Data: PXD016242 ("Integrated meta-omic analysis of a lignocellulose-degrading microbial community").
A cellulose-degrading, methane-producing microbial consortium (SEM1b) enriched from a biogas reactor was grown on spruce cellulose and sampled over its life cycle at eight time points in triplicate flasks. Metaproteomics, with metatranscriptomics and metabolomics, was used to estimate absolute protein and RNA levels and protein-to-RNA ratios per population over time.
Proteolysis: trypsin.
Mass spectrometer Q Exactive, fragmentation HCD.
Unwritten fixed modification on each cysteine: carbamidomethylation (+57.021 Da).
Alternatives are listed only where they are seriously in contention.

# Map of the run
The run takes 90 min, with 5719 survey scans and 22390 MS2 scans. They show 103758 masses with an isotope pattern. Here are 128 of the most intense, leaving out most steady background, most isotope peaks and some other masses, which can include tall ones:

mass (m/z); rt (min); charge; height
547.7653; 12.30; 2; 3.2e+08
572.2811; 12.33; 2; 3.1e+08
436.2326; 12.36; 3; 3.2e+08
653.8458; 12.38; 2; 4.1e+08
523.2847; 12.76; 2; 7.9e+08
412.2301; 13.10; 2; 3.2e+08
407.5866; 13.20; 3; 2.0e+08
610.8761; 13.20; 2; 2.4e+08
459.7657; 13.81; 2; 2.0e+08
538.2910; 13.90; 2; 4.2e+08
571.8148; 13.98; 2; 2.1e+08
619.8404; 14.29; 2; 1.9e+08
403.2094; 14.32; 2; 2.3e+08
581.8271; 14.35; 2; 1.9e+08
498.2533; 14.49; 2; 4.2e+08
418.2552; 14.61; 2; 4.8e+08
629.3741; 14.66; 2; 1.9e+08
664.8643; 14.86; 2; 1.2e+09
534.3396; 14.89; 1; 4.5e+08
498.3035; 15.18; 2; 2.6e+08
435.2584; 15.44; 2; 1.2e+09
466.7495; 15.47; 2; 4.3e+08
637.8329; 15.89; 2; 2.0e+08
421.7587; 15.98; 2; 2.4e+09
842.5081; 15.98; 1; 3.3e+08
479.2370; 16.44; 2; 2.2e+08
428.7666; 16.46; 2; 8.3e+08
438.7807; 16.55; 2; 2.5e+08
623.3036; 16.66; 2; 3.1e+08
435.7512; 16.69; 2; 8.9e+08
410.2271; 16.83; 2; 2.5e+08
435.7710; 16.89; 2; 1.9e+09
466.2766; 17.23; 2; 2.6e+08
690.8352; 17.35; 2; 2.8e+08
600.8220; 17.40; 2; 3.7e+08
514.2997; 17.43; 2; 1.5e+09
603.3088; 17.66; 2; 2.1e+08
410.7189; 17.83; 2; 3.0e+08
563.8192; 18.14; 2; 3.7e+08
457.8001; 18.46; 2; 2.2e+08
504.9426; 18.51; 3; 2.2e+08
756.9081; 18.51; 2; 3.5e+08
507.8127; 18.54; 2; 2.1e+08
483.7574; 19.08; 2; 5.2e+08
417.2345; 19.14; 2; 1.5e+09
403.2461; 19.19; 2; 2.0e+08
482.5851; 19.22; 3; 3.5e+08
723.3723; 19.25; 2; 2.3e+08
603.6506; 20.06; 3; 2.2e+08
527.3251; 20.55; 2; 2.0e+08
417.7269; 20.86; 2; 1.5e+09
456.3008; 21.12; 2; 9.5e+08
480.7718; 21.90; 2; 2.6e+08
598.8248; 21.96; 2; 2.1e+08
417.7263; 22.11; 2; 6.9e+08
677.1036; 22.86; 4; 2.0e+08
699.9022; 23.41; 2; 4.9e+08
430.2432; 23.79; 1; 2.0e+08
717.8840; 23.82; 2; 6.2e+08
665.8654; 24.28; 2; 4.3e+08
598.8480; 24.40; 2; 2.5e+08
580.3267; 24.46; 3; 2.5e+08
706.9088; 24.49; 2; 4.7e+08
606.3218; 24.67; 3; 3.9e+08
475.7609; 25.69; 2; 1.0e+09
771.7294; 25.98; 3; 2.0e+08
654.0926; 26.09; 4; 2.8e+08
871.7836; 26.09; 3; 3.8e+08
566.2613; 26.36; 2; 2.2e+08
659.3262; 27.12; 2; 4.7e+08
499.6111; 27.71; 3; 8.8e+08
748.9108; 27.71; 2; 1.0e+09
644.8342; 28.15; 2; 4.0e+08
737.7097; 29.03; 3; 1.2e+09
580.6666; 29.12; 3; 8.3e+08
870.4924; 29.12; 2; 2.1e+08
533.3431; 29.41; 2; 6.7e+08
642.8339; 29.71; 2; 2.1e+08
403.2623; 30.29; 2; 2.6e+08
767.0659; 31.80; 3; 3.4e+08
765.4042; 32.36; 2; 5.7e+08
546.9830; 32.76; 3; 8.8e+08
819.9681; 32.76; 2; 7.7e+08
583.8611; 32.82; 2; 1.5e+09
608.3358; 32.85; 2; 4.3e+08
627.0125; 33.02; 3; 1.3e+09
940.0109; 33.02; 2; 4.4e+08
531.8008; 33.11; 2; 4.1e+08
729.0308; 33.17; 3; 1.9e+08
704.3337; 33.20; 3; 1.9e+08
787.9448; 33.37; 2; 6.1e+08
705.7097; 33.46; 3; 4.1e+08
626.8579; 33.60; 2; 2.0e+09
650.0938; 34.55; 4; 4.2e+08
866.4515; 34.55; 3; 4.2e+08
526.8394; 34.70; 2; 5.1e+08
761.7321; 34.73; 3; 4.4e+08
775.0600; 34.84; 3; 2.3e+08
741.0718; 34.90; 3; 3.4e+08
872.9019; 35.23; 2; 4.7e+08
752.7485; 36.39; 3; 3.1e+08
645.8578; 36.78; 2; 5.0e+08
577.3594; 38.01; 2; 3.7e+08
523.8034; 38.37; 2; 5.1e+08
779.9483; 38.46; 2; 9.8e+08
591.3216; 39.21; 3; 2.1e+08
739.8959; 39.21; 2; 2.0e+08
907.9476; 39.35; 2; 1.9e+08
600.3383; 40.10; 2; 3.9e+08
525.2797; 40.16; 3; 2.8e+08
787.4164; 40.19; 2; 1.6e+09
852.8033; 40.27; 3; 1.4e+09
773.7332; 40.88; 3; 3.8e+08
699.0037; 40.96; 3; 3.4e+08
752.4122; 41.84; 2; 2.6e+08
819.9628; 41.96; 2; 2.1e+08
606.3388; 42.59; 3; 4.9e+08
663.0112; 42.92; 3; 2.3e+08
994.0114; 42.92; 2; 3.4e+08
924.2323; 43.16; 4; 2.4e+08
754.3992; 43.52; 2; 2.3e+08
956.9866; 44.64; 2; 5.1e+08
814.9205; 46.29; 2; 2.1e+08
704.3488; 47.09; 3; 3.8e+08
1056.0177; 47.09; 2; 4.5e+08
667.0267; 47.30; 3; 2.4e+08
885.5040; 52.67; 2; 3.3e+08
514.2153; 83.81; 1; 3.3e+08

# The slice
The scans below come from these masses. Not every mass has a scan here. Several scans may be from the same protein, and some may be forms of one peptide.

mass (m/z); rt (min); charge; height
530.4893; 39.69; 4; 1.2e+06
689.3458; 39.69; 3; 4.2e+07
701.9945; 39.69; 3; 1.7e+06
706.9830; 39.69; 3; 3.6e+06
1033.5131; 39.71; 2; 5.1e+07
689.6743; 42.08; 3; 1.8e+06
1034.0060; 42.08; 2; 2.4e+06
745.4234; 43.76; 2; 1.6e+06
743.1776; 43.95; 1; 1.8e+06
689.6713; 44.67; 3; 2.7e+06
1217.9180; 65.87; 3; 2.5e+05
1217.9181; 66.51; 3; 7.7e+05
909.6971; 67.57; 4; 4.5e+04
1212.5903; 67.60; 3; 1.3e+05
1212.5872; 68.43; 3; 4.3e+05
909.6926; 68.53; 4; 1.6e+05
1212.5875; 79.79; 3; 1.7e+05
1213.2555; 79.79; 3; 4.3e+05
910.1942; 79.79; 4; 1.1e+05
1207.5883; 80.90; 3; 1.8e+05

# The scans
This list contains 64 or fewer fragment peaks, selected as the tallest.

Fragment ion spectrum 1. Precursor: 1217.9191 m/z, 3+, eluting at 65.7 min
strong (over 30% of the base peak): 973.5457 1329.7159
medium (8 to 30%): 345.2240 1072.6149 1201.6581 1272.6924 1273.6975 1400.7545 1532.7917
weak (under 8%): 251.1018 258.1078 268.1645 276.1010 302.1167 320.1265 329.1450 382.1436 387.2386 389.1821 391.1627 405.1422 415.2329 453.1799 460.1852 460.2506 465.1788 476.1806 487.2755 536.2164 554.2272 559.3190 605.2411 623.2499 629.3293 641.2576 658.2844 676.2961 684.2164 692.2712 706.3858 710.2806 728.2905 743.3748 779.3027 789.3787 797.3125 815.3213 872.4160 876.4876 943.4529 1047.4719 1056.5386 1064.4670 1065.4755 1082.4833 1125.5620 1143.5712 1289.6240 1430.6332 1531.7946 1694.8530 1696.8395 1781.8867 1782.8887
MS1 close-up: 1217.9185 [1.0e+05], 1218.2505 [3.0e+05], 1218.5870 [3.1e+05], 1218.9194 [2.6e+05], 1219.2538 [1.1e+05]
Annotation: [(345.2240, "y(3)"), (460.2506, "y(4)"), (559.3190, "y(5)"), (706.3858, "y(6)"), (876.4876, "y(8)"), (973.5457, "y(9)"), (487.2755, "y(9)^2"), (1072.6149, "y(10)"), (1201.6581, "y(11)"), (1272.6924, "y(12)"), (1329.7159, "y(13)"), (1400.7545, "y(14)"), (1531.7946, "y(15)"), (1694.8530, "y(16)"), (1781.8867, "y(17)"), (382.1436, "b(3)"), (554.2272, "b(5)"), (641.2576, "b(6)"), (728.2905, "b(7)"), (815.3213, "b(8)"), (1082.4833, "b(11)"), (465.1788, "b(4)-H2O"), (536.2164, "b(5)-H2O"), (623.2499, "b(6)-H2O"), (710.2806, "b(7)-H2O"), (797.3125, "b(8)-H2O"), (1064.4670, "b(11)-H2O"), (251.1018, "internal SY"), (258.1078, "internal QE"), (268.1645, "internal PGI"), (276.1010, "internal M(ox)Q"), (302.1167, "internal AM(ox)T-H2O"), (320.1265, "internal AM(ox)T"), (329.1450, "internal QEA"), (389.1821, "internal LM(ox)Q"), (391.1627, "internal AM(ox)TA"), (405.1422, "internal M(ox)QE"), (415.2329, "internal PGLF"), (453.1799, "internal SYMA"), (476.1806, "internal M(ox)QEA"), (629.3293, "internal PGLFVD"), (1065.4755, "b(11)-H2O M+1"), (1273.6975, "y(12) M+1"), (1532.7917, "y(15) M+1"), (1782.8887, "y(17) M+1")]
Rank 1: YAM(ox)TASSSPGISLM(ox)QEALSYMAGAEVPGLFVDAVR, near certain, 99%
Protein: Ketoisovalerate oxidoreductase subunit VorB (VOR) (2-oxoisovalerate oxidoreductase beta chain) (2-oxoisovalerate ferredoxinreductase subunit beta) (COPRO5265_0785, B5Y8N5, Coprothermobacter proteolyticus)

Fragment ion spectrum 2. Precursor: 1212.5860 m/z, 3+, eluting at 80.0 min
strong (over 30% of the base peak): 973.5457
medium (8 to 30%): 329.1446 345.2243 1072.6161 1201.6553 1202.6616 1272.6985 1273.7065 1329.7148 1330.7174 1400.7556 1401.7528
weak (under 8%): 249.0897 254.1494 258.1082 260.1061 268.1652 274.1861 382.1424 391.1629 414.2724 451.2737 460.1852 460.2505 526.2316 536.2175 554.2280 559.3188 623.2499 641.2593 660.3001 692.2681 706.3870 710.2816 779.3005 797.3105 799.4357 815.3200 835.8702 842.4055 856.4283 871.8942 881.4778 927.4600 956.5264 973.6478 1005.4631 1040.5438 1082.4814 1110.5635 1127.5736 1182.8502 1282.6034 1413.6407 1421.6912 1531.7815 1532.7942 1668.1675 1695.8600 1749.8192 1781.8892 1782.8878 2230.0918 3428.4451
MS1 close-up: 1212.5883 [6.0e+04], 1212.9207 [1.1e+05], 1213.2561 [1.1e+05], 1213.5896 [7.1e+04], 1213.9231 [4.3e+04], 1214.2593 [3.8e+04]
Against scan 1, this peptide measures about 16.00 Da lighter. Shared peaks include scan 1's y(9), y(10), y(11), y(12), y(13), y(14), y(15) and y(17).
Annotation: [(274.1861, "y(2)"), (345.2243, "y(3)"), (460.2505, "y(4)"), (559.3188, "y(5)"), (706.3870, "y(6)"), (973.5457, "y(9)"), (1072.6161, "y(10)"), (1201.6553, "y(11)"), (1272.6985, "y(12)"), (1329.7148, "y(13)"), (1400.7556, "y(14)"), (1531.7815, "y(15)"), (1781.8892, "y(17)"), (382.1424, "b(3)"), (554.2280, "b(5)"), (641.2593, "b(6)"), (815.3200, "b(8)"), (1082.4814, "b(11)"), (1282.6034, "b(13)"), (1413.6407, "b(14)"), (956.5264, "y(9)-NH3"), (536.2175, "b(5)-H2O"), (623.2499, "b(6)-H2O"), (710.2816, "b(7)-H2O"), (797.3105, "b(8)-H2O"), (526.2316, "a(5)"), (249.0897, "internal M(ox)T"), (254.1494, "internal VPG"), (258.1082, "internal QE"), (260.1061, "internal MQ"), (268.1652, "internal PGI"), (329.1446, "internal QEA"), (391.1629, "internal AM(ox)TA"), (460.1852, "internal MQEA"), (1202.6616, "y(11) M+1"), (1273.7065, "y(12) M+1"), (1330.7174, "y(13) M+1"), (1401.7528, "y(14) M+1"), (1532.7942, "y(15) M+1"), (1782.8878, "y(17) M+1")]
Rank 1: YAM(ox)TASSSPGISLMQEALSYMAGAEVPGLFVDAVR, near certain, 99%
Protein: Ketoisovalerate oxidoreductase subunit VorB (VOR) (2-oxoisovalerate oxidoreductase beta chain) (2-oxoisovalerate ferredoxinreductase subunit beta) (COPRO5265_0785, B5Y8N5, Coprothermobacter proteolyticus)

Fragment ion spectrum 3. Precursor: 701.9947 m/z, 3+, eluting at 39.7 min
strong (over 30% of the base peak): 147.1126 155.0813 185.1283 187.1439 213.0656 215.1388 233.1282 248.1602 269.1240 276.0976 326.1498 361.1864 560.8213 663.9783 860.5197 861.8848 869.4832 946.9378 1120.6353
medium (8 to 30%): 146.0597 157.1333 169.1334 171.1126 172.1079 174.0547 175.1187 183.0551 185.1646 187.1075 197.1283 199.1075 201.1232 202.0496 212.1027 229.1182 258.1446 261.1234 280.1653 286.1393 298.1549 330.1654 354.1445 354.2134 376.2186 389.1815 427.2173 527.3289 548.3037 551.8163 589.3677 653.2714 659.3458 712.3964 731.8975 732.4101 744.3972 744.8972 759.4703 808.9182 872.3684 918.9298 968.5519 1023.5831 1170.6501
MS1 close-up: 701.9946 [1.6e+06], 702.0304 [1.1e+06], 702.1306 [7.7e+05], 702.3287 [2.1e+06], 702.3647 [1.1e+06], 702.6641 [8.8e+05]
Annotation: no ion series assigned
Rank 1: no confident match

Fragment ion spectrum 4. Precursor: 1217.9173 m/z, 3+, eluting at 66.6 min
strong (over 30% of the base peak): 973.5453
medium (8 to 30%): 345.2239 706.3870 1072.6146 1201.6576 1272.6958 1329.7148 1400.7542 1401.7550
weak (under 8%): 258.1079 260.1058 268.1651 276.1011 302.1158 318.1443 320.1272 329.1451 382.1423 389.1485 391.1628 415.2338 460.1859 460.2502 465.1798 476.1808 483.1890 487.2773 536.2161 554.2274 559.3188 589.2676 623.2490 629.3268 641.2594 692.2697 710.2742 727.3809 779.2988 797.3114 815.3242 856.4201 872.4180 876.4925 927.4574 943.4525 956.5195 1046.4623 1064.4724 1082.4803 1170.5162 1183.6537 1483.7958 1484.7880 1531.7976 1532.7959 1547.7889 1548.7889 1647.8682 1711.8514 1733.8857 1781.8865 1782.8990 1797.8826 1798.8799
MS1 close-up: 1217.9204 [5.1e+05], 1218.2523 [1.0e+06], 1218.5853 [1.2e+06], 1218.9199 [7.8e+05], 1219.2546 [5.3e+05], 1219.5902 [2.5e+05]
Same precursor as scan 1. Recurring here: that scan's y(9)^2, y(10), y(11), y(12), y(13), y(14), y(15) and y(17).
Annotation: [(345.2239, "y(3)"), (460.2502, "y(4)"), (559.3188, "y(5)"), (706.3870, "y(6)"), (876.4925, "y(8)"), (973.5453, "y(9)"), (487.2773, "y(9)^2"), (1072.6146, "y(10)"), (1201.6576, "y(11)"), (1272.6958, "y(12)"), (1329.7148, "y(13)"), (1400.7542, "y(14)"), (1531.7976, "y(15)"), (1781.8865, "y(17)"), (382.1423, "b(3)"), (483.1890, "b(4)"), (554.2274, "b(5)"), (641.2594, "b(6)"), (815.3242, "b(8)"), (1082.4803, "b(11)"), (956.5195, "y(9)-NH3"), (1183.6537, "y(11)-H2O"), (318.1443, "b(3)-CH4SO"), (465.1798, "b(4)-H2O"), (536.2161, "b(5)-H2O"), (623.2490, "b(6)-H2O"), (710.2742, "b(7)-H2O"), (797.3114, "b(8)-H2O"), (1064.4724, "b(11)-H2O"), (258.1079, "internal QE"), (260.1058, "internal MAG"), (268.1651, "internal PGI"), (276.1011, "internal M(ox)Q"), (302.1158, "internal AM(ox)T-H2O"), (320.1272, "internal AM(ox)T"), (329.1451, "internal QEA"), (391.1628, "internal AM(ox)TA"), (415.2338, "internal PGLF"), (476.1808, "internal M(ox)QEA"), (629.3268, "internal PGLFVD"), (1401.7550, "y(14) M+1"), (1532.7959, "y(15) M+1"), (1782.8990, "y(17) M+1")]
Rank 1: YAM(ox)TASSSPGISLM(ox)QEALSYMAGAEVPGLFVDAVR, toss-up, 50% / YAM(ox)TASSSPGISLMQEALSYM(ox)AGAEVPGLFVDAVR, toss-up, 50%
Protein: Ketoisovalerate oxidoreductase subunit VorB (VOR) (2-oxoisovalerate oxidoreductase beta chain) (2-oxoisovalerate ferredoxinreductase subunit beta) (COPRO5265_0785, B5Y8N5, Coprothermobacter proteolyticus)

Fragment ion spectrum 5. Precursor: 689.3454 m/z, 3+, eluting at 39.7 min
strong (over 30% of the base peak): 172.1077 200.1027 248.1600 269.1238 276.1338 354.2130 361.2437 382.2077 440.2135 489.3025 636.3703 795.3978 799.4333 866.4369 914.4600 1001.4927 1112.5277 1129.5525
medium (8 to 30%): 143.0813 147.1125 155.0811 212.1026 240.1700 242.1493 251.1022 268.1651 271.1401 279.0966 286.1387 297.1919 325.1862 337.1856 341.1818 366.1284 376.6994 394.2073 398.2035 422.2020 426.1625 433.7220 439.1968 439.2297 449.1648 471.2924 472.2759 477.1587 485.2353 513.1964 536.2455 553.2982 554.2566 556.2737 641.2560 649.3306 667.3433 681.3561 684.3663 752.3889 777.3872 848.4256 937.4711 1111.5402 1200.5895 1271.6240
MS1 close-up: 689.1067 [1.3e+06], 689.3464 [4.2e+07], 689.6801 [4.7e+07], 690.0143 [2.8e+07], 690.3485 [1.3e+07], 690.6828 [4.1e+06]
Annotation: [(147.1125, "y(1)"), (248.1600, "y(2)"), (361.2437, "y(3)"), (489.3025, "y(4)"), (636.3703, "y(5)"), (799.4333, "y(6)"), (914.4600, "y(7)"), (1001.4927, "y(8)"), (1129.5525, "y(9)"), (1200.5895, "y(10)"), (1271.6240, "y(11)"), (212.1026, "b(3)"), (269.1238, "b(4)"), (382.2077, "b(5)"), (439.2297, "b(6)"), (554.2566, "b(7)"), (667.3433, "b(8)"), (795.3978, "b(9)"), (866.4369, "b(10)"), (937.4711, "b(11)"), (471.2924, "y(4)-H2O"), (472.2759, "y(4)-NH3"), (1111.5402, "y(9)-H2O"), (1112.5277, "y(9)-NH3"), (556.2737, "y(9)-H2O^2"), (536.2455, "b(7)-H2O"), (649.3306, "b(8)-H2O"), (777.3872, "b(9)-H2O"), (848.4256, "b(10)-H2O"), (354.2130, "a(5)"), (143.0813, "internal AA"), (155.0811, "internal GP"), (172.1077, "internal QA-CO"), (200.1027, "internal QA"), (242.1493, "internal IQ"), (251.1022, "internal DY-CO"), (268.1651, "internal PGL"), (271.1401, "internal QAA"), (276.1338, "internal FQ"), (279.0966, "internal DY"), (286.1387, "internal LGD"), (325.1862, "internal GPGL"), (366.1284, "internal SDY"), (426.1625, "internal DYF"), (439.1968, "internal YFQ"), (440.2135, "internal PGLGD"), (513.1964, "internal SDYF"), (553.2982, "internal PGLGDI")]
Rank 1: GGPGLGDIQAAQSDYFQLTK, near certain, 99%
Protein: Ketoisovalerate oxidoreductase subunit VorB (VOR) (2-oxoisovalerate oxidoreductase beta chain) (2-oxoisovalerate ferredoxinreductase subunit beta) (COPRO5265_0785, B5Y8N5, Coprothermobacter proteolyticus)

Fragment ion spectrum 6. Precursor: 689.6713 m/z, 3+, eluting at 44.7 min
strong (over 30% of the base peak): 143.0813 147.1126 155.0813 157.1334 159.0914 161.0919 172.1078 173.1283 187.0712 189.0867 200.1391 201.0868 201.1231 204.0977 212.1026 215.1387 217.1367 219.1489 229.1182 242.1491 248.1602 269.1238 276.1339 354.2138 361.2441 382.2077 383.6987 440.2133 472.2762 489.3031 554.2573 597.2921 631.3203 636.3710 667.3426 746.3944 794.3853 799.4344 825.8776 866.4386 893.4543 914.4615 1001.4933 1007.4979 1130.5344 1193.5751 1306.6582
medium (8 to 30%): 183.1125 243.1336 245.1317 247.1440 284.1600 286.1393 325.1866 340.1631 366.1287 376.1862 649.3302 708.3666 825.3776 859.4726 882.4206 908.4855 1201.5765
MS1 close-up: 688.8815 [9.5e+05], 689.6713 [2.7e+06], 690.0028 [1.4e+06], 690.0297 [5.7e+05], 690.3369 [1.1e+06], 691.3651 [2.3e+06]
Relative to scan 5, the neutral mass is about 0.98 Da heavier. Shared peaks include that scan's y(1), y(2), y(3), y(4), y(5), y(6), y(7) and y(8). Moved by the same mass: scan 5's y(9) to 1130.5344, y(10) to 1201.5765.
Annotation: [(147.1126, "y(1)"), (248.1602, "y(2)"), (361.2441, "y(3)"), (489.3031, "y(4)"), (636.3710, "y(5)"), (799.4344, "y(6)"), (914.4615, "y(7)"), (1001.4933, "y(8)"), (1130.5344, "y(9)"), (1201.5765, "y(10)"), (212.1026, "b(3)"), (269.1238, "b(4)"), (382.2077, "b(5)"), (554.2573, "b(7)"), (667.3426, "b(8)"), (866.4386, "b(10)"), (472.2762, "y(4)-NH3"), (649.3302, "b(8)-H2O"), (354.2138, "a(5)"), (286.1393, "internal LGD"), (325.1866, "internal GPGL"), (366.1287, "internal SDY"), (440.2133, "internal PGLGD")]
Rank 1: GGPGLGDIQAAQ(deam)SDYFQLTK, near certain, 99%
Protein: Ketoisovalerate oxidoreductase subunit VorB (VOR) (2-oxoisovalerate oxidoreductase beta chain) (2-oxoisovalerate ferredoxinreductase subunit beta) (COPRO5265_0785, B5Y8N5, Coprothermobacter proteolyticus)

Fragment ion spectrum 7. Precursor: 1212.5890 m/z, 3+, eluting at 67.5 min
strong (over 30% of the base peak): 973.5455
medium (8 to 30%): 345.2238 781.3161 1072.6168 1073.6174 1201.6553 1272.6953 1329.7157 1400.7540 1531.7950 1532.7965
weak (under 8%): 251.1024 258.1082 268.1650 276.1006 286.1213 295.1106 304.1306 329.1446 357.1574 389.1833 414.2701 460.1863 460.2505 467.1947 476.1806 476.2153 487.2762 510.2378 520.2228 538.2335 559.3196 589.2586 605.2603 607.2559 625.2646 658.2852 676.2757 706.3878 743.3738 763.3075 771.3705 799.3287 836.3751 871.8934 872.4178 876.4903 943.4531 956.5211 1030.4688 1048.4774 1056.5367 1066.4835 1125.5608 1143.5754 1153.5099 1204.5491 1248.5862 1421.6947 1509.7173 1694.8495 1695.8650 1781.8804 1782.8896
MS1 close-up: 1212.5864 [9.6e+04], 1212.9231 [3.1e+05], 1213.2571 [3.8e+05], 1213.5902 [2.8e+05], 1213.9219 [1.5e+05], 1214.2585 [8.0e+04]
The same precursor as scan 2, but 12 min earlier. A modification may sit on another residue here, which would move the fragments between the two sites. Shared peaks include scan 2's y(9), y(10), y(11), y(12), y(13), y(14), y(15) and y(17).
Annotation: [(345.2238, "y(3)"), (460.2505, "y(4)"), (559.3196, "y(5)"), (706.3878, "y(6)"), (876.4903, "y(8)"), (973.5455, "y(9)"), (487.2762, "y(9)^2"), (1072.6168, "y(10)"), (1201.6553, "y(11)"), (1272.6953, "y(12)"), (1329.7157, "y(13)"), (1400.7540, "y(14)"), (1531.7950, "y(15)"), (1694.8495, "y(16)"), (1781.8804, "y(17)"), (467.1947, "b(4)"), (538.2335, "b(5)"), (625.2646, "b(6)"), (799.3287, "b(8)"), (1066.4835, "b(11)"), (1153.5099, "b(12)"), (956.5211, "y(9)-NH3"), (520.2228, "b(5)-H2O"), (607.2559, "b(6)-H2O"), (781.3161, "b(8)-H2O"), (1048.4774, "b(11)-H2O"), (1248.5862, "b(13)-H2O"), (510.2378, "a(5)"), (251.1024, "internal SY"), (258.1082, "internal QE"), (268.1650, "internal PGI"), (276.1006, "internal M(ox)Q"), (286.1213, "internal AMT-H2O"), (295.1106, "internal YM"), (304.1306, "internal AMT"), (329.1446, "internal QEA"), (389.1833, "internal LM(ox)Q"), (476.1806, "internal M(ox)QEA"), (476.2153, "internal SLM(ox)Q"), (1073.6174, "y(10) M+1"), (1532.7965, "y(15) M+1"), (1695.8650, "y(16) M+1"), (1782.8896, "y(17) M+1")]
Rank 1: YAMTASSSPGISLM(ox)QEALSYMAGAEVPGLFVDAVR, near certain, 99%
Protein: Ketoisovalerate oxidoreductase subunit VorB (VOR) (2-oxoisovalerate oxidoreductase beta chain) (2-oxoisovalerate ferredoxinreductase subunit beta) (COPRO5265_0785, B5Y8N5, Coprothermobacter proteolyticus)

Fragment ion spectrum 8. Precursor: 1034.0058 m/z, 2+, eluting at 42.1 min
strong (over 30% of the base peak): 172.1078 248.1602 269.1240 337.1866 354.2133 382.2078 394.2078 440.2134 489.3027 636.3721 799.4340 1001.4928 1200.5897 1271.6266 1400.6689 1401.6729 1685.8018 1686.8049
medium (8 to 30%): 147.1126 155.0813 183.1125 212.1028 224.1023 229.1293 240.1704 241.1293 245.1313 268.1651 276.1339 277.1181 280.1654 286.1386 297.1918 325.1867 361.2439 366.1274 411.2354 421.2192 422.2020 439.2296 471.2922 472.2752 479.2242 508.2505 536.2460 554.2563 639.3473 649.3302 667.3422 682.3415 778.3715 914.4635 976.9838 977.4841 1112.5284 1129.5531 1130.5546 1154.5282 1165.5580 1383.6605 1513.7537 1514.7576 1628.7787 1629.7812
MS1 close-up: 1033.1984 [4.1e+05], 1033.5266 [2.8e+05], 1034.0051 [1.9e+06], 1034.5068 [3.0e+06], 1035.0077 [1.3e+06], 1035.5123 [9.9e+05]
Same neutral mass as scan 6, in a different charge state, but 3 min earlier. A modification may sit on another residue here, which would move the fragments between the two sites. Shared peaks include that scan's y(1), y(2), y(3), y(4), y(5), y(6), y(7) and y(8).
Annotation: [(147.1126, "y(1)"), (248.1602, "y(2)"), (361.2439, "y(3)"), (489.3027, "y(4)"), (636.3721, "y(5)"), (799.4340, "y(6)"), (914.4635, "y(7)"), (1001.4928, "y(8)"), (1129.5531, "y(9)"), (1200.5897, "y(10)"), (1271.6266, "y(11)"), (1400.6689, "y(12)"), (1513.7537, "y(13)"), (1628.7787, "y(14)"), (1685.8018, "y(15)"), (976.9838, "y(18)^2"), (212.1028, "b(3)"), (269.1240, "b(4)"), (382.2078, "b(5)"), (439.2296, "b(6)"), (554.2563, "b(7)"), (667.3422, "b(8)"), (471.2922, "y(4)-H2O"), (472.2752, "y(4)-NH3"), (1112.5284, "y(9)-NH3"), (421.2192, "b(6)-H2O"), (536.2460, "b(7)-H2O"), (649.3302, "b(8)-H2O"), (778.3715, "b(9)-H2O"), (241.1293, "a(4)"), (354.2133, "a(5)"), (411.2354, "a(6)"), (639.3473, "a(8)"), (155.0813, "internal GP"), (268.1651, "internal PGL"), (276.1339, "internal FQ"), (286.1386, "internal LGD"), (325.1867, "internal GPGL"), (366.1274, "internal SDY"), (440.2134, "internal PGLGD"), (977.4841, "y(18)^2 M+1"), (1130.5546, "y(9) M+1"), (1401.6729, "y(12) M+1"), (1514.7576, "y(13) M+1"), (1629.7812, "y(14) M+1"), (1686.8049, "y(15) M+1")]
Rank 1: GGPGLGDIQ(deam)AAQSDYFQLTK, near certain, 99%
Protein: Ketoisovalerate oxidoreductase subunit VorB (VOR) (2-oxoisovalerate oxidoreductase beta chain) (2-oxoisovalerate ferredoxinreductase subunit beta) (COPRO5265_0785, B5Y8N5, Coprothermobacter proteolyticus)

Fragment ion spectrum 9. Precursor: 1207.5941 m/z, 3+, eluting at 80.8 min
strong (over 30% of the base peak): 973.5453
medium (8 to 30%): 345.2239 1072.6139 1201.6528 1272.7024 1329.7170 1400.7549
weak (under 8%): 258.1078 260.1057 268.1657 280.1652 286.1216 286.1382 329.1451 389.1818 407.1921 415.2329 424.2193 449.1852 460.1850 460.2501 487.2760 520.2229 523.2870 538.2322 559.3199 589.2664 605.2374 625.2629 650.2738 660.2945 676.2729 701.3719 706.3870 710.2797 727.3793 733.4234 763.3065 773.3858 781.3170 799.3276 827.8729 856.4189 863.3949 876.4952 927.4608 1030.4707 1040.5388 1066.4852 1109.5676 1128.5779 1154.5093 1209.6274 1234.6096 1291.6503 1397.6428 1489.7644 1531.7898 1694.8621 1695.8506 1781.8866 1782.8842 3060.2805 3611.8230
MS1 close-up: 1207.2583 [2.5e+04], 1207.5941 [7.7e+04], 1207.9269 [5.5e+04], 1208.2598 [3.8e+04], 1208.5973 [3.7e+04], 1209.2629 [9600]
Annotation: [(345.2239, "y(3)"), (460.2501, "y(4)"), (559.3199, "y(5)"), (280.1652, "y(5)^2"), (706.3870, "y(6)"), (876.4952, "y(8)"), (973.5453, "y(9)"), (487.2760, "y(9)^2"), (1072.6139, "y(10)"), (1201.6528, "y(11)"), (1272.7024, "y(12)"), (1329.7170, "y(13)"), (1400.7549, "y(14)"), (1531.7898, "y(15)"), (1694.8621, "y(16)"), (1781.8866, "y(17)"), (538.2322, "b(5)"), (625.2629, "b(6)"), (799.3276, "b(8)"), (1066.4852, "b(11)"), (1397.6428, "b(14)"), (449.1852, "b(4)-H2O"), (520.2229, "b(5)-H2O"), (781.3170, "b(8)-H2O"), (258.1078, "internal QE"), (260.1057, "internal MQ"), (268.1657, "internal PGI"), (286.1382, "internal VDA"), (329.1451, "internal QEA"), (415.2329, "internal PGLF"), (460.1850, "internal MQEA"), (1782.8842, "y(17) M+1")]
Rank 1: YAMTASSSPGISLMQEALSYMAGAEVPGLFVDAVR with an M+1 precursor, near certain, 99%
Protein: Ketoisovalerate oxidoreductase subunit VorB (VOR) (2-oxoisovalerate oxidoreductase beta chain) (2-oxoisovalerate ferredoxinreductase subunit beta) (COPRO5265_0785, B5Y8N5, Coprothermobacter proteolyticus)

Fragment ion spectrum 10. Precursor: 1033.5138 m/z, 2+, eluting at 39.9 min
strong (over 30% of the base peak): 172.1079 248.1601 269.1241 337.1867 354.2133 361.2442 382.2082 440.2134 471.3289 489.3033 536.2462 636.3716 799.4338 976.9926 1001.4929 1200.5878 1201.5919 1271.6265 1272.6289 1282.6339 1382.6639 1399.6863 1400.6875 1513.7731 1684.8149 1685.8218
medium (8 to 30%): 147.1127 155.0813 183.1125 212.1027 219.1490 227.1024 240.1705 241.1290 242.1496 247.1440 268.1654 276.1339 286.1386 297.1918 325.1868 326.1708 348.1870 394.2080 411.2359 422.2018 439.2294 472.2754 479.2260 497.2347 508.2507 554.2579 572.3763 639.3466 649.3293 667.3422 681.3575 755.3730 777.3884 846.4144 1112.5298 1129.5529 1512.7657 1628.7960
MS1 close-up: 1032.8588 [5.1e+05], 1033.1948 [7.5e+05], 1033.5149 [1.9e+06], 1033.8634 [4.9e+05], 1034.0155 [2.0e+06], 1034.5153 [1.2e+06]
Same neutral mass as scan 5, in a different charge state and at about the same time. Recurring here: that scan's y(3), y(4), y(5), y(6), y(8), y(9), y(10) and y(11).
Annotation: [(147.1127, "y(1)"), (248.1601, "y(2)"), (361.2442, "y(3)"), (489.3033, "y(4)"), (636.3716, "y(5)"), (799.4338, "y(6)"), (1001.4929, "y(8)"), (1129.5529, "y(9)"), (1200.5878, "y(10)"), (1271.6265, "y(11)"), (1399.6863, "y(12)"), (1512.7657, "y(13)"), (1684.8149, "y(15)"), (212.1027, "b(3)"), (269.1241, "b(4)"), (382.2082, "b(5)"), (439.2294, "b(6)"), (554.2579, "b(7)"), (667.3422, "b(8)"), (472.2754, "y(4)-NH3"), (1112.5298, "y(9)-NH3"), (1382.6639, "y(12)-NH3"), (536.2462, "b(7)-H2O"), (649.3293, "b(8)-H2O"), (777.3884, "b(9)-H2O"), (241.1290, "a(4)"), (354.2133, "a(5)"), (411.2359, "a(6)"), (639.3466, "a(8)"), (155.0813, "internal GP"), (242.1496, "internal IQ"), (268.1654, "internal PGL"), (276.1339, "internal FQ"), (286.1386, "internal LGD"), (325.1868, "internal GPGL"), (440.2134, "internal PGLGD"), (1201.5919, "y(10) M+1"), (1272.6289, "y(11) M+1"), (1400.6875, "y(12) M+1"), (1513.7731, "y(13) M+1"), (1685.8218, "y(15) M+1")]
Rank 1: GGPGLGDIQAAQSDYFQLTK, near certain, 99%
Protein: Ketoisovalerate oxidoreductase subunit VorB (VOR) (2-oxoisovalerate oxidoreductase beta chain) (2-oxoisovalerate ferredoxinreductase subunit beta) (COPRO5265_0785, B5Y8N5, Coprothermobacter proteolyticus)

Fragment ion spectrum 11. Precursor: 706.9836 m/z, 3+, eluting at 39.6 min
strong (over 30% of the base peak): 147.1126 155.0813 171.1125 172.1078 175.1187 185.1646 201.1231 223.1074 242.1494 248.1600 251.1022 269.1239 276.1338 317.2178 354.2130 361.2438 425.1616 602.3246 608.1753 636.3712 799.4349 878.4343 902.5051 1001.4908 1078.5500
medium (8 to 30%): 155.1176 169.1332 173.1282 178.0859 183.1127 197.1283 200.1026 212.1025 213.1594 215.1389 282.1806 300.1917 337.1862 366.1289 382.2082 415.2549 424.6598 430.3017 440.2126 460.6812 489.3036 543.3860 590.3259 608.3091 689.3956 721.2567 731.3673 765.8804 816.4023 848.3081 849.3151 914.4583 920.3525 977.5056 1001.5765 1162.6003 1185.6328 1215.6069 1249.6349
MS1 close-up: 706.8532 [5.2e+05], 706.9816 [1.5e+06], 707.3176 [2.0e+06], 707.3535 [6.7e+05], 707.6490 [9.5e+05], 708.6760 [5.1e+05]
Relative to scan 5, the neutral mass is about 52.91 Da heavier. The peaks in common include that scan's y(1), y(2), y(3), y(4), y(5), y(6), y(7) and y(8). Shifted by that mass: that scan's b(9) to 848.3081.
Annotation: [(147.1126, "y(1)"), (248.1600, "y(2)"), (361.2438, "y(3)"), (489.3036, "y(4)"), (636.3712, "y(5)"), (799.4349, "y(6)"), (914.4583, "y(7)"), (1001.4908, "y(8)"), (212.1025, "b(3)"), (269.1239, "b(4)"), (382.2082, "b(5)"), (848.3081, "b(9)"), (354.2130, "a(5)"), (366.1289, "internal SDY"), (849.3151, "b(9) M+1")]
Rank 1: GGPGLGDIQAAQSDYFQLTK + an iron(III) ion in place of three protons (+52.911 Da) (site open), very likely, 90%
Protein: Ketoisovalerate oxidoreductase subunit VorB (VOR) (2-oxoisovalerate oxidoreductase beta chain) (2-oxoisovalerate ferredoxinreductase subunit beta) (COPRO5265_0785, B5Y8N5, Coprothermobacter proteolyticus)

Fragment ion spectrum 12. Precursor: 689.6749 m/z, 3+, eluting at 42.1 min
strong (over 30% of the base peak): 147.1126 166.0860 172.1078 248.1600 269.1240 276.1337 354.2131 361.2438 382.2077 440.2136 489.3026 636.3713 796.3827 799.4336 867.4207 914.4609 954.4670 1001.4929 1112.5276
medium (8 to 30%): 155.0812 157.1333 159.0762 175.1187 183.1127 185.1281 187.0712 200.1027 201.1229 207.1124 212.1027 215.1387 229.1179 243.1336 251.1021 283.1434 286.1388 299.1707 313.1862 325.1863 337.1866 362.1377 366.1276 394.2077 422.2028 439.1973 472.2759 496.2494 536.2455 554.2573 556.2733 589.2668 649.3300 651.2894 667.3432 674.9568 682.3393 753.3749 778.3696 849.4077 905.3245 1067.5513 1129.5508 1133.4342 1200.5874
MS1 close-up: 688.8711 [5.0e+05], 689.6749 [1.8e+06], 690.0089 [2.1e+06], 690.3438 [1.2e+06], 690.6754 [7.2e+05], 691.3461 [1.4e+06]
The same neutral mass as scan 8, at another charge and at about the same time. The peaks in common include scan 8's y(3), y(4), y(5), y(6), y(7), y(8), y(9) and y(10).
Annotation: [(147.1126, "y(1)"), (248.1600, "y(2)"), (361.2438, "y(3)"), (489.3026, "y(4)"), (636.3713, "y(5)"), (799.4336, "y(6)"), (914.4609, "y(7)"), (1001.4929, "y(8)"), (1129.5508, "y(9)"), (1200.5874, "y(10)"), (212.1027, "b(3)"), (269.1240, "b(4)"), (382.2077, "b(5)"), (554.2573, "b(7)"), (667.3432, "b(8)"), (796.3827, "b(9)"), (867.4207, "b(10)"), (472.2759, "y(4)-NH3"), (1112.5276, "y(9)-NH3"), (556.2733, "y(9)-H2O^2"), (536.2455, "b(7)-H2O"), (649.3300, "b(8)-H2O"), (778.3696, "b(9)-H2O"), (849.4077, "b(10)-H2O"), (354.2131, "a(5)"), (155.0812, "internal GP"), (172.1078, "internal AQ-CO"), (200.1027, "internal AQ"), (201.1229, "internal DI-CO"), (215.1387, "internal LT"), (229.1179, "internal DI"), (243.1336, "internal IQ(deam)"), (276.1337, "internal FQ"), (286.1388, "internal LGD"), (325.1863, "internal GPGL"), (366.1276, "internal SDY"), (439.1973, "internal YFQ"), (440.2136, "internal PGLGD")]
Rank 1: GGPGLGDIQ(deam)AAQSDYFQLTK, near certain, 98%
Protein: Ketoisovalerate oxidoreductase subunit VorB (VOR) (2-oxoisovalerate oxidoreductase beta chain) (2-oxoisovalerate ferredoxinreductase subunit beta) (COPRO5265_0785, B5Y8N5, Coprothermobacter proteolyticus)

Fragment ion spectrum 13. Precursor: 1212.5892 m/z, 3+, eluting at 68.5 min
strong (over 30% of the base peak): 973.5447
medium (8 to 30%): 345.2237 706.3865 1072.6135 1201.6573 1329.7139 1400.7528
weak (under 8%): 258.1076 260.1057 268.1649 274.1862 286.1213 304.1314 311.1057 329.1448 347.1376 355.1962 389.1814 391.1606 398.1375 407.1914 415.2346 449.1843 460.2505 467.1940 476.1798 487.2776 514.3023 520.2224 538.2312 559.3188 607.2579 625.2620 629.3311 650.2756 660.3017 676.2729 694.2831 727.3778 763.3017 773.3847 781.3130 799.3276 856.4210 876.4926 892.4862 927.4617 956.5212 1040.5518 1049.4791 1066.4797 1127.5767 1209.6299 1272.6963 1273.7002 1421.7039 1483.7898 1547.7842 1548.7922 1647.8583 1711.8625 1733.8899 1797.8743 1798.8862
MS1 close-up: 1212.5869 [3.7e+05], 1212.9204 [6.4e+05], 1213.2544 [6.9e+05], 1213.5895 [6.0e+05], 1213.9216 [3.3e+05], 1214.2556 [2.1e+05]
Same precursor as scan 7. A modification may sit on another residue here, which would move the fragments between the two sites. Recurring here: scan 7's y(8), y(9), y(9)^2, y(10), y(11), y(12), y(13) and y(14).
Annotation: [(274.1862, "y(2)"), (345.2237, "y(3)"), (460.2505, "y(4)"), (559.3188, "y(5)"), (706.3865, "y(6)"), (876.4926, "y(8)"), (973.5447, "y(9)"), (487.2776, "y(9)^2"), (1072.6135, "y(10)"), (1201.6573, "y(11)"), (1272.6963, "y(12)"), (1329.7139, "y(13)"), (1400.7528, "y(14)"), (1547.7842, "y(15)"), (1797.8743, "y(17)"), (467.1940, "b(4)"), (538.2312, "b(5)"), (625.2620, "b(6)"), (799.3276, "b(8)"), (1066.4797, "b(11)"), (956.5212, "y(9)-NH3"), (1483.7898, "y(15)-CH4SO"), (1733.8899, "y(17)-CH4SO"), (449.1843, "b(4)-H2O"), (520.2224, "b(5)-H2O"), (607.2579, "b(6)-H2O"), (694.2831, "b(7)-H2O"), (781.3130, "b(8)-H2O"), (258.1076, "internal QE"), (260.1057, "internal MQ"), (268.1649, "internal PGI"), (286.1213, "internal AMT-H2O"), (304.1314, "internal AMT"), (311.1057, "internal YM(ox)"), (329.1448, "internal QEA"), (347.1376, "internal M(ox)AGA"), (355.1962, "internal SPGI"), (391.1606, "internal MTAS"), (398.1375, "internal SYM(ox)"), (415.2346, "internal PGLF"), (514.3023, "internal PGLFV"), (629.3311, "internal PGLFVD"), (1273.7002, "y(12) M+1"), (1548.7922, "y(15) M+1"), (1798.8862, "y(17) M+1")]
Rank 1: YAMTASSSPGISLMQEALSYM(ox)AGAEVPGLFVDAVR, very likely, 95%
Protein: Ketoisovalerate oxidoreductase subunit VorB (VOR) (2-oxoisovalerate oxidoreductase beta chain) (2-oxoisovalerate ferredoxinreductase subunit beta) (COPRO5265_0785, B5Y8N5, Coprothermobacter proteolyticus)

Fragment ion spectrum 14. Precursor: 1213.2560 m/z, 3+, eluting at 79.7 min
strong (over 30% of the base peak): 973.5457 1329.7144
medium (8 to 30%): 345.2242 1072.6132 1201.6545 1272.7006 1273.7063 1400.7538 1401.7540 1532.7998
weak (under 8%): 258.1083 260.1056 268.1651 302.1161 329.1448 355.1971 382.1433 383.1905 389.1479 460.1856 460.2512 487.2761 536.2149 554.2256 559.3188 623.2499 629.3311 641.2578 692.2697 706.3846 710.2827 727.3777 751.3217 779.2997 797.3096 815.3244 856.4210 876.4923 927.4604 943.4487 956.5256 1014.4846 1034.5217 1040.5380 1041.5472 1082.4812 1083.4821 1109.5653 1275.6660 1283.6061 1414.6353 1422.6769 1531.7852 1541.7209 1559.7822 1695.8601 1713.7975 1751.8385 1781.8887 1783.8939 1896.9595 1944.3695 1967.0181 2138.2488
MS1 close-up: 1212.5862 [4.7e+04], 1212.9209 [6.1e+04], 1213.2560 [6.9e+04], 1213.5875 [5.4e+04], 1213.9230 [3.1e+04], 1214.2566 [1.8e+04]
Annotation: [(345.2242, "y(3)"), (460.2512, "y(4)"), (559.3188, "y(5)"), (706.3846, "y(6)"), (876.4923, "y(8)"), (973.5457, "y(9)"), (487.2761, "y(9)^2"), (1072.6132, "y(10)"), (1201.6545, "y(11)"), (1272.7006, "y(12)"), (1329.7144, "y(13)"), (1400.7538, "y(14)"), (1531.7852, "y(15)"), (1781.8887, "y(17)"), (382.1433, "b(3)"), (554.2256, "b(5)"), (641.2578, "b(6)"), (815.3244, "b(8)"), (1082.4812, "b(11)"), (956.5256, "y(9)-NH3"), (536.2149, "b(5)-H2O"), (623.2499, "b(6)-H2O"), (710.2827, "b(7)-H2O"), (751.3217, "b(8)-CH4SO"), (797.3096, "b(8)-H2O"), (258.1083, "internal QE"), (260.1056, "internal MQ"), (268.1651, "internal PGI"), (329.1448, "internal QEA"), (355.1971, "internal SPGI"), (383.1905, "internal EVPG"), (389.1479, "internal MQE"), (460.1856, "internal MQEA"), (629.3311, "internal PGLFVD"), (1083.4821, "b(11) M+1"), (1273.7063, "y(12) M+1"), (1401.7540, "y(14) M+1"), (1532.7998, "y(15) M+1")]
Rank 1: YAM(ox)TASSSPGISLMQEALSYMAGAEVPGLFVDAVR with an M+2 precursor, near certain, 98%
Protein: Ketoisovalerate oxidoreductase subunit VorB (VOR) (2-oxoisovalerate oxidoreductase beta chain) (2-oxoisovalerate ferredoxinreductase subunit beta) (COPRO5265_0785, B5Y8N5, Coprothermobacter proteolyticus)

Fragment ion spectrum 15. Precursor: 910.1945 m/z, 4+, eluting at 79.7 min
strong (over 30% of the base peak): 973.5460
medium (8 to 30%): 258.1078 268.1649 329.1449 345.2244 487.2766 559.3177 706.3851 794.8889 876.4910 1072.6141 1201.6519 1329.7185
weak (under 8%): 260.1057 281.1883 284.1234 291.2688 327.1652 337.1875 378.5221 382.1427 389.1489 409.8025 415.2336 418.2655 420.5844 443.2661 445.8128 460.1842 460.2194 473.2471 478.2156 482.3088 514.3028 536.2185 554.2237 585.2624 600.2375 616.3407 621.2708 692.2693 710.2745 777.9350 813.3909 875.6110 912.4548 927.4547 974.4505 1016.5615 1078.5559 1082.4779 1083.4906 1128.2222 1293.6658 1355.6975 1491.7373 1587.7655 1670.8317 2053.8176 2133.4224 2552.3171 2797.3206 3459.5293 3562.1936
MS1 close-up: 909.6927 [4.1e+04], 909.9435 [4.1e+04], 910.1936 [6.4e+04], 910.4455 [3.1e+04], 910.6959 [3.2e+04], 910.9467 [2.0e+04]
Annotation: [(345.2244, "y(3)"), (559.3177, "y(5)"), (706.3851, "y(6)"), (876.4910, "y(8)"), (973.5460, "y(9)"), (487.2766, "y(9)^2"), (1072.6141, "y(10)"), (1201.6519, "y(11)"), (1329.7185, "y(13)"), (382.1427, "b(3)"), (554.2237, "b(5)"), (1082.4779, "b(11)"), (536.2185, "b(5)-H2O"), (710.2745, "b(7)-H2O"), (258.1078, "internal QE"), (260.1057, "internal MQ"), (268.1649, "internal PGI"), (329.1449, "internal QEA"), (389.1489, "internal MQE"), (415.2336, "internal PGLF"), (460.1842, "internal MQEA"), (460.2194, "internal SLMQ"), (514.3028, "internal PGLFV"), (1083.4906, "b(11) M+1")]
Rank 1: YAM(ox)TASSSPGISLMQEALSYMAGAEVPGLFVDAVR with an M+2 precursor, very likely, 90%
Protein: Ketoisovalerate oxidoreductase subunit VorB (VOR) (2-oxoisovalerate oxidoreductase beta chain) (2-oxoisovalerate ferredoxinreductase subunit beta) (COPRO5265_0785, B5Y8N5, Coprothermobacter proteolyticus)

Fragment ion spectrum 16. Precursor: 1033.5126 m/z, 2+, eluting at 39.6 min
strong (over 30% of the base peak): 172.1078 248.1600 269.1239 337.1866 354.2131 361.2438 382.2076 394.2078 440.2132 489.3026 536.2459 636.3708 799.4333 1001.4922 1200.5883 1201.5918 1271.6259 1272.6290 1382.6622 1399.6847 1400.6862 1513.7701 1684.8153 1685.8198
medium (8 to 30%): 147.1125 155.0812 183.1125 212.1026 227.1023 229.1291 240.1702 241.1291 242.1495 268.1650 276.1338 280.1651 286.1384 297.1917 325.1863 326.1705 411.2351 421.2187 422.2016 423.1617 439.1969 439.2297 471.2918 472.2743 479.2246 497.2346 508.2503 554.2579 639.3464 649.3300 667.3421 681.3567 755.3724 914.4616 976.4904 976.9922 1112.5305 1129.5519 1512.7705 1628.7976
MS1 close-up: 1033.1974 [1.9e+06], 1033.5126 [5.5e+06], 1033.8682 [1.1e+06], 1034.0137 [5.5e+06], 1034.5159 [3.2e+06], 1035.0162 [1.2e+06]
The same precursor as scan 10 and at about the same time. The peaks in common include that scan's y(6), y(8), y(9), y(10), y(11), y(12), y(13) and y(15).
Annotation: [(147.1125, "y(1)"), (248.1600, "y(2)"), (361.2438, "y(3)"), (489.3026, "y(4)"), (636.3708, "y(5)"), (799.4333, "y(6)"), (914.4616, "y(7)"), (1001.4922, "y(8)"), (1129.5519, "y(9)"), (1200.5883, "y(10)"), (1271.6259, "y(11)"), (1399.6847, "y(12)"), (1512.7705, "y(13)"), (1684.8153, "y(15)"), (976.4904, "y(18)^2"), (212.1026, "b(3)"), (269.1239, "b(4)"), (382.2076, "b(5)"), (439.2297, "b(6)"), (554.2579, "b(7)"), (667.3421, "b(8)"), (471.2918, "y(4)-H2O"), (472.2743, "y(4)-NH3"), (1112.5305, "y(9)-NH3"), (1382.6622, "y(12)-NH3"), (421.2187, "b(6)-H2O"), (536.2459, "b(7)-H2O"), (649.3300, "b(8)-H2O"), (241.1291, "a(4)"), (354.2131, "a(5)"), (411.2351, "a(6)"), (639.3464, "a(8)"), (155.0812, "internal GP"), (242.1495, "internal IQ"), (268.1650, "internal PGL"), (276.1338, "internal FQ"), (286.1384, "internal LGD"), (325.1863, "internal GPGL"), (439.1969, "internal YFQ"), (440.2132, "internal PGLGD"), (976.9922, "y(18)^2 M+1"), (1201.5918, "y(10) M+1"), (1272.6290, "y(11) M+1"), (1400.6862, "y(12) M+1"), (1513.7701, "y(13) M+1"), (1685.8198, "y(15) M+1")]
Rank 1: GGPGLGDIQAAQSDYFQLTK, near certain, 99%
Protein: Ketoisovalerate oxidoreductase subunit VorB (VOR) (2-oxoisovalerate oxidoreductase beta chain) (2-oxoisovalerate ferredoxinreductase subunit beta) (COPRO5265_0785, B5Y8N5, Coprothermobacter proteolyticus)

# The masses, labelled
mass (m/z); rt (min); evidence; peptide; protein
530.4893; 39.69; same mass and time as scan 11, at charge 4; GGPGLGDIQAAQSDYFQLTK and an iron(III) ion in place of three protons (+52.911 Da), position not fixed by the fragments; Ketoisovalerate oxidoreductase subunit VorB (VOR) (2-oxoisovalerate oxidoreductase beta chain) (2-oxoisovalerate ferredoxinreductase subunit beta) (B5Y8N5)
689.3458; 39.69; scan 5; GGPGLGDIQAAQSDYFQLTK; Ketoisovalerate oxidoreductase subunit VorB (VOR) (2-oxoisovalerate oxidoreductase beta chain) (2-oxoisovalerate ferredoxinreductase subunit beta) (B5Y8N5)
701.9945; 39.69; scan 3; unknown; -
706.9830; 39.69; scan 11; GGPGLGDIQAAQSDYFQLTK + an iron(III) ion in place of three protons (+52.911 Da) (site open); Ketoisovalerate oxidoreductase subunit VorB (VOR) (2-oxoisovalerate oxidoreductase beta chain) (2-oxoisovalerate ferredoxinreductase subunit beta) (B5Y8N5)
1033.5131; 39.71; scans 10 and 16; GGPGLGDIQAAQSDYFQLTK; Ketoisovalerate oxidoreductase subunit VorB (VOR) (2-oxoisovalerate oxidoreductase beta chain) (2-oxoisovalerate ferredoxinreductase subunit beta) (B5Y8N5)
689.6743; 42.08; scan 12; GGPGLGDIQ(deam)AAQSDYFQLTK; Ketoisovalerate oxidoreductase subunit VorB (VOR) (2-oxoisovalerate oxidoreductase beta chain) (2-oxoisovalerate ferredoxinreductase subunit beta) (B5Y8N5)
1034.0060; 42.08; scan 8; GGPGLGDIQ(deam)AAQSDYFQLTK; Ketoisovalerate oxidoreductase subunit VorB (VOR) (2-oxoisovalerate oxidoreductase beta chain) (2-oxoisovalerate ferredoxinreductase subunit beta) (B5Y8N5)
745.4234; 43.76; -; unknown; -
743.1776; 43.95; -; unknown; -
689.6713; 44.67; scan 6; GGPGLGDIQAAQ(deam)SDYFQLTK; Ketoisovalerate oxidoreductase subunit VorB (VOR) (2-oxoisovalerate oxidoreductase beta chain) (2-oxoisovalerate ferredoxinreductase subunit beta) (B5Y8N5)
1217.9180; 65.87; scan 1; YAM(ox)TASSSPGISLM(ox)QEALSYMAGAEVPGLFVDAVR; Ketoisovalerate oxidoreductase subunit VorB (VOR) (2-oxoisovalerate oxidoreductase beta chain) (2-oxoisovalerate ferredoxinreductase subunit beta) (B5Y8N5)
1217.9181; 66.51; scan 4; YAM(ox)TASSSPGISLM(ox)QEALSYMAGAEVPGLFVDAVR (site uncertain); Ketoisovalerate oxidoreductase subunit VorB (VOR) (2-oxoisovalerate oxidoreductase beta chain) (2-oxoisovalerate ferredoxinreductase subunit beta) (B5Y8N5)
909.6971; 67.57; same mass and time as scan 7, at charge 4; YAMTASSSPGISLM(ox)QEALSYMAGAEVPGLFVDAVR; Ketoisovalerate oxidoreductase subunit VorB (VOR) (2-oxoisovalerate oxidoreductase beta chain) (2-oxoisovalerate ferredoxinreductase subunit beta) (B5Y8N5)
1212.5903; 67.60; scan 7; YAMTASSSPGISLM(ox)QEALSYMAGAEVPGLFVDAVR; Ketoisovalerate oxidoreductase subunit VorB (VOR) (2-oxoisovalerate oxidoreductase beta chain) (2-oxoisovalerate ferredoxinreductase subunit beta) (B5Y8N5)
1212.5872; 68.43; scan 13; YAMTASSSPGISLMQEALSYM(ox)AGAEVPGLFVDAVR; Ketoisovalerate oxidoreductase subunit VorB (VOR) (2-oxoisovalerate oxidoreductase beta chain) (2-oxoisovalerate ferredoxinreductase subunit beta) (B5Y8N5)
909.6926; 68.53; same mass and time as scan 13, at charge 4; YAMTASSSPGISLMQEALSYM(ox)AGAEVPGLFVDAVR; Ketoisovalerate oxidoreductase subunit VorB (VOR) (2-oxoisovalerate oxidoreductase beta chain) (2-oxoisovalerate ferredoxinreductase subunit beta) (B5Y8N5)
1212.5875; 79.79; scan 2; YAM(ox)TASSSPGISLMQEALSYMAGAEVPGLFVDAVR; Ketoisovalerate oxidoreductase subunit VorB (VOR) (2-oxoisovalerate oxidoreductase beta chain) (2-oxoisovalerate ferredoxinreductase subunit beta) (B5Y8N5)
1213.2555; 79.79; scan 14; YAM(ox)TASSSPGISLMQEALSYMAGAEVPGLFVDAVR with an M+2 precursor; Ketoisovalerate oxidoreductase subunit VorB (VOR) (2-oxoisovalerate oxidoreductase beta chain) (2-oxoisovalerate ferredoxinreductase subunit beta) (B5Y8N5)
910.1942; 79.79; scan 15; YAM(ox)TASSSPGISLMQEALSYMAGAEVPGLFVDAVR with an M+2 precursor; Ketoisovalerate oxidoreductase subunit VorB (VOR) (2-oxoisovalerate oxidoreductase beta chain) (2-oxoisovalerate ferredoxinreductase subunit beta) (B5Y8N5)
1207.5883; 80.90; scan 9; YAMTASSSPGISLMQEALSYMAGAEVPGLFVDAVR with an M+1 precursor; Ketoisovalerate oxidoreductase subunit VorB (VOR) (2-oxoisovalerate oxidoreductase beta chain) (2-oxoisovalerate ferredoxinreductase subunit beta) (B5Y8N5)

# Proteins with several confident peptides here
- Scans 1, 2, 4, 5, 6, 7, 8, 9, 10, 11, 12, 13, 14, 15 and 16: 2 peptides of Ketoisovalerate oxidoreductase subunit VorB (VOR) (2-oxoisovalerate oxidoreductase beta chain) (2-oxoisovalerate ferredoxinreductase subunit beta) (COPRO5265_0785, B5Y8N5, Coprothermobacter proteolyticus). These scans cover residues 73-127 of its 351 residues.